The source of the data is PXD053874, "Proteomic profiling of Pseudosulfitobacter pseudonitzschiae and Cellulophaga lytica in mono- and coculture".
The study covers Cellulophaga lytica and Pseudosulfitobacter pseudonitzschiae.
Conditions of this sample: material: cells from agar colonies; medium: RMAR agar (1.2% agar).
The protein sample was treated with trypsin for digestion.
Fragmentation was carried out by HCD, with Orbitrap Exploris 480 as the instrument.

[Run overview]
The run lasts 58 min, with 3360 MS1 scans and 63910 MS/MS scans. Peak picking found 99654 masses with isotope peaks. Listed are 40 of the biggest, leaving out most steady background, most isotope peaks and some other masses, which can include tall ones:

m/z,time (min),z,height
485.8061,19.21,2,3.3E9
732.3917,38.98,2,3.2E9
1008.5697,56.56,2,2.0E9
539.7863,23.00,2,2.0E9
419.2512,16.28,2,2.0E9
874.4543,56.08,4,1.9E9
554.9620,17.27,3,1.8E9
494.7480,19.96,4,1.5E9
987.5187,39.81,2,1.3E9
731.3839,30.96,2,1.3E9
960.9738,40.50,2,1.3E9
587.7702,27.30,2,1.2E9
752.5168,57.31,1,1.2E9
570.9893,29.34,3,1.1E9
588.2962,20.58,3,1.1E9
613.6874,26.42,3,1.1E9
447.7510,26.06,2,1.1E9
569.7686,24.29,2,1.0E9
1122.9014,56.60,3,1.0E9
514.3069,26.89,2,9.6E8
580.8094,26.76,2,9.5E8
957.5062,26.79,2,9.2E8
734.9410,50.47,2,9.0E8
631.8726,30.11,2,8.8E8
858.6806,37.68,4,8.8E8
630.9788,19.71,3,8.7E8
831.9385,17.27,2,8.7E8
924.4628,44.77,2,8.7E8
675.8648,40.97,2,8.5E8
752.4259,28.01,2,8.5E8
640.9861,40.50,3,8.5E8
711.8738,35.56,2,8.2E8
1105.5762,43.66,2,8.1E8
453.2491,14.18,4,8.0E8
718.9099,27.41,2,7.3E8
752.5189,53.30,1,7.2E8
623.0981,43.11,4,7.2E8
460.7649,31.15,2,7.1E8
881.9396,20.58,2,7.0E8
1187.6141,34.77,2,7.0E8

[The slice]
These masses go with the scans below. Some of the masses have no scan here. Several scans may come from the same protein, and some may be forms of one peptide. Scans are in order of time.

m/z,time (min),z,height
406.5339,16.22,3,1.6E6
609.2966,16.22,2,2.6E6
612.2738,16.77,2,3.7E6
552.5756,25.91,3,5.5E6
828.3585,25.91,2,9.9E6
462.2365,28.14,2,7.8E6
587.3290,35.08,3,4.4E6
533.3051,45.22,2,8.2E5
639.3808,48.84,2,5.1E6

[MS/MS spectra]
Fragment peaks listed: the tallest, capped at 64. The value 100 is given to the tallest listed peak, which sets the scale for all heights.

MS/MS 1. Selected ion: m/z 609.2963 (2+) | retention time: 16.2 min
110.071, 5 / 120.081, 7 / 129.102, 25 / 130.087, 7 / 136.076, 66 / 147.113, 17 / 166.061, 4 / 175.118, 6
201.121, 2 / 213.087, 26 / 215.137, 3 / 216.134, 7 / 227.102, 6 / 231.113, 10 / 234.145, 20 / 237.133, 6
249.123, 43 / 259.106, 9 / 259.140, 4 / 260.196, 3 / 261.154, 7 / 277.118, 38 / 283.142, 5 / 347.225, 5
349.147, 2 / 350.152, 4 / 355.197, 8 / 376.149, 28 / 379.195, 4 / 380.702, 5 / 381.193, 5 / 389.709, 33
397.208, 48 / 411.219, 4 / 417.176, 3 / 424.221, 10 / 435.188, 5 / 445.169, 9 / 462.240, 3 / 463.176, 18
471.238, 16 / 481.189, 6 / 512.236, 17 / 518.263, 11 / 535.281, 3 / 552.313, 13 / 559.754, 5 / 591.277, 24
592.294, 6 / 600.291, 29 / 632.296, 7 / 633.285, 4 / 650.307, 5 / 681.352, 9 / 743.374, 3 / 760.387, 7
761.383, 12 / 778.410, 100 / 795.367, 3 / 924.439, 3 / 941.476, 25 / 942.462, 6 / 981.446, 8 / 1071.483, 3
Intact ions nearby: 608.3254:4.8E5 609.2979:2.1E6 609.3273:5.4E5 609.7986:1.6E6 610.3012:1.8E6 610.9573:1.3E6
Top candidate: EFYPEKYNK - near certain, 99%
Annotated peaks: 120.081 = F immonium; 129.102 = y1-H2O; 130.087 = y1-NH3; 136.076 = Y immonium; 147.113 = y1; 227.102 = internal-PE; 249.123 = a2; 259.106 = b2-H2O; 261.154 = y2; 277.118 = b2; 355.197 = internal-PEK; 380.702 = y6-H2O²⁺; 381.193 = y6-NH3²⁺; 389.709 = y6²⁺; 424.221 = y3; 462.240 = y7-H2O²⁺; 471.238 = y7²⁺; 518.263 = internal-YPEK; 535.281 = y4-NH3; 552.313 = y4; 600.291 = p-H2O²⁺; 681.352 = y5; 760.387 = y6-H2O; 761.383 = y6-NH3; 778.410 = y6; 924.439 = y7-NH3; 941.476 = y7; 1071.483 = b8

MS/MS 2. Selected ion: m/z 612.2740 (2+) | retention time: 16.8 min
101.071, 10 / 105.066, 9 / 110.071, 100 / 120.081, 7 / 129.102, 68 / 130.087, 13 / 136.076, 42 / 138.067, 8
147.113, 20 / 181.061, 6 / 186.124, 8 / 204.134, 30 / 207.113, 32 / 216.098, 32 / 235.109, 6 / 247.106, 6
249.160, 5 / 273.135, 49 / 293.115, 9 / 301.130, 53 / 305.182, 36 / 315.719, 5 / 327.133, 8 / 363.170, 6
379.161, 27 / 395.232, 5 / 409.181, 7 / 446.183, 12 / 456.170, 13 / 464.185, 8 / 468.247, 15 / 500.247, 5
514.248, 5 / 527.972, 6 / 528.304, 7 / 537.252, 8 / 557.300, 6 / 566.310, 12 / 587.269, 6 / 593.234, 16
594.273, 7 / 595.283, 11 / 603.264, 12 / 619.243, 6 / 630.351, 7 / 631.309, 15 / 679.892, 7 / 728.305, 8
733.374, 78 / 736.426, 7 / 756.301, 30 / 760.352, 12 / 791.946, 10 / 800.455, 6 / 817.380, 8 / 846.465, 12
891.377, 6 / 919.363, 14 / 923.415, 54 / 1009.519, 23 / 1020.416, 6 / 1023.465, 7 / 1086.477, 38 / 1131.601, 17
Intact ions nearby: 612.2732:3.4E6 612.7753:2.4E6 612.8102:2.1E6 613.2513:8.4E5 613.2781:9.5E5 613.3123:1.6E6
Top candidate: HYYEYYTGK - near certain, 99%
Annotated peaks: 110.071 = H immonium; 129.102 = y1-H2O; 130.087 = y1-NH3; 136.076 = Y immonium; 147.113 = y1; 186.124 = y2-H2O; 204.134 = y2; 273.135 = a2; 293.115 = internal-YE; 301.130 = b2; 305.182 = y3; 327.133 = internal-YY; 446.183 = b3-H2O; 468.247 = y4; 593.234 = b4; 603.264 = p-H2O²⁺; 619.243 = internal-YYEY; 631.309 = y5; 728.305 = a5; 756.301 = b5; 760.352 = y6; 919.363 = b6; 923.415 = y7; 1020.416 = b7; 1086.477 = y8
Probable second peptide in the scan: SQYIPVSSTDK (2+), giving 216.098 = b2; 379.161 = b3; 537.252 = y5; 733.374 = y7; 1009.519 = y9

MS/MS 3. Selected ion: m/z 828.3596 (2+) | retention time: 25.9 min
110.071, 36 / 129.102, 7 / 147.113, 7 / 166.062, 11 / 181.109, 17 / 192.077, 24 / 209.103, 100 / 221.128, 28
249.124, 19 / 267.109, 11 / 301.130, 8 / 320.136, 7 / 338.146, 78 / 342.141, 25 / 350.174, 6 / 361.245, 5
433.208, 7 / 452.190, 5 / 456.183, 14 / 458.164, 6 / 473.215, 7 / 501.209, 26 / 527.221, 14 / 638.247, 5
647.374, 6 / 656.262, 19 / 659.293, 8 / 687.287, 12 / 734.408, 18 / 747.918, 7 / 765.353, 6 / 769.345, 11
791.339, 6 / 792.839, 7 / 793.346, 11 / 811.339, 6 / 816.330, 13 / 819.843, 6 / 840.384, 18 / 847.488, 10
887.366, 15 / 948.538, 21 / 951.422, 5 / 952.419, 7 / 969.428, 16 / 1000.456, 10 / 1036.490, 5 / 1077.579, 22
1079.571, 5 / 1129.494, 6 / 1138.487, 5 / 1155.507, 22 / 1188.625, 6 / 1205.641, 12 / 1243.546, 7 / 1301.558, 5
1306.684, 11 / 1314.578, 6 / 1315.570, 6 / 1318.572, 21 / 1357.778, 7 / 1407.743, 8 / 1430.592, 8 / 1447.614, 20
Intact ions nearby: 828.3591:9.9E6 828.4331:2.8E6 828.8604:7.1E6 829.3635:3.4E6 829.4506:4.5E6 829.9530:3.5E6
Top candidate: AHEYWEAIEANHEG - near certain, 99%
Annotated peaks: 110.071 = H immonium; 181.109 = a2; 209.103 = b2; 267.109 = internal-HE; 320.136 = b3-H2O; 338.146 = b3; 342.141 = y3; 452.190 = internal-EANH; 456.183 = y4; 473.215 = a4; 501.209 = b4; 527.221 = y5; 638.247 = y6-H2O; 656.262 = y6; 659.293 = a5; 687.287 = b5; 769.345 = y7; 792.839 = y13²⁺; 793.346 = y13²⁺ iso1; 816.330 = b6; 819.843 = p-NH3²⁺; 840.384 = y8; 887.366 = b7; 951.422 = y9-H2O; 969.428 = y9; 1000.456 = b8; 1129.494 = b9; 1138.487 = y10-NH3; 1155.507 = y10; 1314.578 = b11; 1318.572 = y11; 1430.592 = y12-NH3; 1447.614 = y12
Probable second peptide in the scan: TFTTQETLSNATTIK (2+), giving 147.113 = y1; 249.124 = b2; 350.174 = b3; 361.245 = y3; 647.374 = y6; 734.408 = y7; 847.488 = y8; 948.538 = y9; 1077.579 = y10; 1205.641 = y11; 1306.684 = y12

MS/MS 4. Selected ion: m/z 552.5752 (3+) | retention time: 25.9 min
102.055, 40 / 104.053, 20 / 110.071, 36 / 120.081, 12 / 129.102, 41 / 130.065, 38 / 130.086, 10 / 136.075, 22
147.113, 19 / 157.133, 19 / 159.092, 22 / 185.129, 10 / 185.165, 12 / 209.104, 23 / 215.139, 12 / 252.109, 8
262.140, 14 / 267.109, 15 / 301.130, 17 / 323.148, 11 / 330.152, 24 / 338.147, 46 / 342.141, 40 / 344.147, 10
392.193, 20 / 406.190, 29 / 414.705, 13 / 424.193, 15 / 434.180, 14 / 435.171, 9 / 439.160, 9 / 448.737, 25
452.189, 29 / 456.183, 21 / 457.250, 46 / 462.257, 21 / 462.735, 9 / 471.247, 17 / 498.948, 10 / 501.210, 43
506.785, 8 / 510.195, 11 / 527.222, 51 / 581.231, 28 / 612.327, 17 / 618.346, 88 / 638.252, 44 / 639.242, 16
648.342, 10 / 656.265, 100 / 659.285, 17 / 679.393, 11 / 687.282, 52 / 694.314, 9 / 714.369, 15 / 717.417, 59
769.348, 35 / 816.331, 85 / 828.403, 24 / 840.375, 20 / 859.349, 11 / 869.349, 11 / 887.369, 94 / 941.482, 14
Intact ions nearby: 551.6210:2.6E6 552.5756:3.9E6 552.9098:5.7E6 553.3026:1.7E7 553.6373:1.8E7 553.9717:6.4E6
Same neutral mass as scan 3, at another charge and at about the same time. The peaks in common include that scan's b5, b6, b7, y3, y4, y5, y6 and y7.
Top candidate: AHEYWEAIEANHEG - near certain, 99%
Annotated peaks: 102.055 = E immonium; 110.071 = H immonium; 136.075 = Y immonium; 157.133 = internal-AI-CO; 159.092 = W immonium; 185.129 = internal-AI; 209.104 = b2; 252.109 = internal-NH; 267.109 = internal-HE; 323.148 = internal-ANH; 338.147 = b3; 342.141 = y3; 344.147 = b5²⁺; 439.160 = y4-NH3; 452.189 = internal-EANH; 456.183 = y4; 501.210 = b4; 510.195 = y5-NH3; 527.222 = y5; 638.252 = y6-H2O; 639.242 = y6-NH3; 656.265 = y6; 687.282 = b5; 769.348 = y7; 816.331 = b6; 887.369 = b7
Probable second peptide in the scan: YHDKGLNIVGVSLDK (3+), giving 147.113 = y1; 262.140 = y2; 301.130 = b2; 462.257 = y4; 618.346 = y6; 717.417 = y7; 828.403 = b7; 941.482 = b8

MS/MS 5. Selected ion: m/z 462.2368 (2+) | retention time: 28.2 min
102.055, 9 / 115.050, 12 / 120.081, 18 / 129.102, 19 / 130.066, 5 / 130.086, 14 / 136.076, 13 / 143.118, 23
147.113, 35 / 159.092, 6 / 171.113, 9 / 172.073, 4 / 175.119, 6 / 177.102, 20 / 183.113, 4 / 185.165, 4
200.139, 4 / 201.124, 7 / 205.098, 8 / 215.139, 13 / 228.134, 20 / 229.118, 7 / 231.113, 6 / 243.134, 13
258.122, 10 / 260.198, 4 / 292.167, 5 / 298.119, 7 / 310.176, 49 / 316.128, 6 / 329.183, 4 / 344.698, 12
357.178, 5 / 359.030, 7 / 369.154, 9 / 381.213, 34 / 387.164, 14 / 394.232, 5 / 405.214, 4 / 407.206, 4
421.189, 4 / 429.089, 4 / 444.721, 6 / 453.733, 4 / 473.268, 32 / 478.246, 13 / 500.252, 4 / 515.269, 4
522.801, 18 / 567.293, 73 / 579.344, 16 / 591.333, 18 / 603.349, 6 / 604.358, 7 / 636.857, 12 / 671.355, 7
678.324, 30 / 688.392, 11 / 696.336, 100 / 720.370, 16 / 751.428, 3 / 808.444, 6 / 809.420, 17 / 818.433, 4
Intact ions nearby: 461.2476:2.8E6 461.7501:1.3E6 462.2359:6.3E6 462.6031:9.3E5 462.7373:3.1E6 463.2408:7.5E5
Top candidate: GGLEWAYK - near certain, 99%
Annotated peaks: 102.055 = E immonium; 115.050 = b2; 129.102 = y1-H2O; 130.086 = y1-NH3; 136.076 = Y immonium; 143.118 = internal-GL-CO; 147.113 = y1; 159.092 = W immonium; 171.113 = internal-GL; 200.139 = a3; 215.139 = internal-LE-CO; 228.134 = b3; 243.134 = internal-LE; 258.122 = internal-WA; 292.167 = y2-H2O; 298.119 = internal-EW-H2O; 310.176 = y2; 316.128 = internal-EW; 329.183 = a4; 357.178 = b4; 369.154 = internal-EWA-H2O; 381.213 = y3; 387.164 = internal-EWA; 405.214 = y6²⁺; 421.189 = internal-WAY; 500.252 = internal-LEWA; 567.293 = y4; 678.324 = y5-H2O; 696.336 = y5; 809.420 = y6

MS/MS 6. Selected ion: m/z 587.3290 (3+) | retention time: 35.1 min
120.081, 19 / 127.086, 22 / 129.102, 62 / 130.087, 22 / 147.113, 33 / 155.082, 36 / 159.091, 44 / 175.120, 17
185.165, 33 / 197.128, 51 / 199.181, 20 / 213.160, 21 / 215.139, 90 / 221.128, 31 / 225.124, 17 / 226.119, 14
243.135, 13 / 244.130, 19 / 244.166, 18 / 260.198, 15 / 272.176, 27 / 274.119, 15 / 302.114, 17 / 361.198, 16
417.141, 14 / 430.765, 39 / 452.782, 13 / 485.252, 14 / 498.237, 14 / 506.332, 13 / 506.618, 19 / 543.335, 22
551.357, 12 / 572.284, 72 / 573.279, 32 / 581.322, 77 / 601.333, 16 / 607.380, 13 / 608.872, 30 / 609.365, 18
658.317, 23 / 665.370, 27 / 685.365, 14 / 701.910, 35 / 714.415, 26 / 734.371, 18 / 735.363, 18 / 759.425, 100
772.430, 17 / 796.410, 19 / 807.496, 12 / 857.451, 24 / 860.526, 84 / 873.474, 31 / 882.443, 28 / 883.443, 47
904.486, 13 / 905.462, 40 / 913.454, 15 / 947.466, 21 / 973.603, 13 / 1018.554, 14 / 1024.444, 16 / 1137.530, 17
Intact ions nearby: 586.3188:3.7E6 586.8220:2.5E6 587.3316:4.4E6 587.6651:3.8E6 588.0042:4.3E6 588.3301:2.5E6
Top candidate: EIDWDKLPEKFVIK - near certain, 99%
Annotated peaks: 120.081 = F immonium; 129.102 = y1-H2O; 130.087 = y1-NH3; 147.113 = y1; 159.091 = W immonium; 215.139 = a2; 225.124 = b2-H2O; 243.135 = b2; 260.198 = y2; 417.141 = internal-DWD; 430.765 = y7²⁺; 506.332 = y4; 506.618 = y12³⁺; 551.357 = y9²⁺; 581.322 = p-H2O³⁺; 601.333 = internal-PEKFV; 608.872 = y10²⁺; 701.910 = y11²⁺; 759.425 = y12²⁺; 860.526 = y7; 882.443 = b7-H2O; 973.603 = y8

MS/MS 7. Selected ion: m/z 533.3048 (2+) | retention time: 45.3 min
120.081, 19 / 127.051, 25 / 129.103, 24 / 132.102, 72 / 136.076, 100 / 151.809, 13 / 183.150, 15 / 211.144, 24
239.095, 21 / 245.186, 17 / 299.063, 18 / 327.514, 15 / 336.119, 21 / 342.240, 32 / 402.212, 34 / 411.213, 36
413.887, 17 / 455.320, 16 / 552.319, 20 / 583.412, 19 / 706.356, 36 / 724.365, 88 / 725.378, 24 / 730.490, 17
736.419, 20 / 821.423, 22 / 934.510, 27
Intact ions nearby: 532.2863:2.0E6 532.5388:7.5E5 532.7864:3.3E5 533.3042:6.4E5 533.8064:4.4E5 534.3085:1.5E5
Top candidate: GDYFKLPLI - near certain, 99%
Annotated peaks: 120.081 = F immonium; 132.102 = y1; 136.076 = Y immonium; 183.150 = internal-LP-CO; 211.144 = internal-LP; 245.186 = y2; 336.119 = b3; 342.240 = y3; 402.212 = b7-H2O²⁺; 411.213 = b7²⁺; 455.320 = y4; 552.319 = internal-YFKL; 583.412 = y5; 706.356 = b6-H2O; 724.365 = b6; 730.490 = y6; 821.423 = b7; 934.510 = b8

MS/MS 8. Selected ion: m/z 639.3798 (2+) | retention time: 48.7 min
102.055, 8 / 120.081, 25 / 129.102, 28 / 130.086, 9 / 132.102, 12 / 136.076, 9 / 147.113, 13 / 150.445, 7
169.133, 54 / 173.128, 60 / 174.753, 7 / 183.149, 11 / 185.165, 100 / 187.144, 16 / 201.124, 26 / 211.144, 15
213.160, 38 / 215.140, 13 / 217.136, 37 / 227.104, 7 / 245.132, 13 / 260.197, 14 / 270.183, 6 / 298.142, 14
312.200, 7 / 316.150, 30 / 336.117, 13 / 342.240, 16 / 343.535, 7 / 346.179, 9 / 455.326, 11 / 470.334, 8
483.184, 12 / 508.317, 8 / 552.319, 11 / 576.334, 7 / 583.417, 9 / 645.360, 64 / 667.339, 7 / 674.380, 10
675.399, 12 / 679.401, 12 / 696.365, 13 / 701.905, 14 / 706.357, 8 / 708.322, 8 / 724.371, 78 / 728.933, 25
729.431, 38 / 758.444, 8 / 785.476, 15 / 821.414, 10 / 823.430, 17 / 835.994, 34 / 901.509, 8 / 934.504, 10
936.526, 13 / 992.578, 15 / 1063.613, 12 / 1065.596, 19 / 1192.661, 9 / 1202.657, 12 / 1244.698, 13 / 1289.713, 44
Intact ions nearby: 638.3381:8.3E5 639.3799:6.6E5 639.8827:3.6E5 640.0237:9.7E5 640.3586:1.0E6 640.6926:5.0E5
Relative to scan 7, this peptide measures about 212.15 Da heavier. The peaks in common include scan 7's y1, y3, y4 and y5. Moved by the same mass: that scan's b6 to 936.526 (b8 here).
Top candidate: IVGDYFKLPLI - near certain, 99%
Annotated peaks: 120.081 = F immonium; 132.102 = y1; 136.076 = Y immonium; 185.165 = a2; 213.160 = b2; 270.183 = b3; 336.117 = internal-GDY; 342.240 = y3; 455.326 = y4; 483.184 = internal-GDYF; 552.319 = internal-YFKL; 583.417 = y5; 823.430 = b7; 936.526 = b8; 1065.596 = y9
Probable second peptide in the scan: SLSDLLPEAFAVVKETAK (3+), giving 147.113 = y1; 201.124 = b2; 576.334 = y5; 992.578 = y9; 1063.613 = y10; 1192.661 = y11; 1289.713 = y12

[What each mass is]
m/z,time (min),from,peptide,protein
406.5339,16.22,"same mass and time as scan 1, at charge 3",EFYPEKYNK,Uncharacterized protein (F0RFH2)
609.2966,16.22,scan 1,EFYPEKYNK,Uncharacterized protein (F0RFH2)
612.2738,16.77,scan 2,HYYEYYTGK,Uncharacterized protein (F0RFH2)
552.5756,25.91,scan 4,AHEYWEAIEANHEG,"Alkylhydroperoxidase like protein, AhpD family (F0RFC6)"
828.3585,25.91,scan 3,AHEYWEAIEANHEG,"Alkylhydroperoxidase like protein, AhpD family (F0RFC6)"
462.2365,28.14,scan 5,GGLEWAYK,Uncharacterized protein (F0RFH2)
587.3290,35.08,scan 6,EIDWDKLPEKFVIK,Uncharacterized protein (F0RFH2)
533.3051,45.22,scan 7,GDYFKLPLI,Uncharacterized protein (F0RFH2)
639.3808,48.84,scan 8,IVGDYFKLPLI,Uncharacterized protein (F0RFH2)

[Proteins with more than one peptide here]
- Scans 1, 2, 5, 6, 7 and 8: 6 peptides of Uncharacterized protein (Celly_0079, F0RFH2). These scans cover residues 25-33, 93-106, 144-151 and 266-285 of its 285 residues.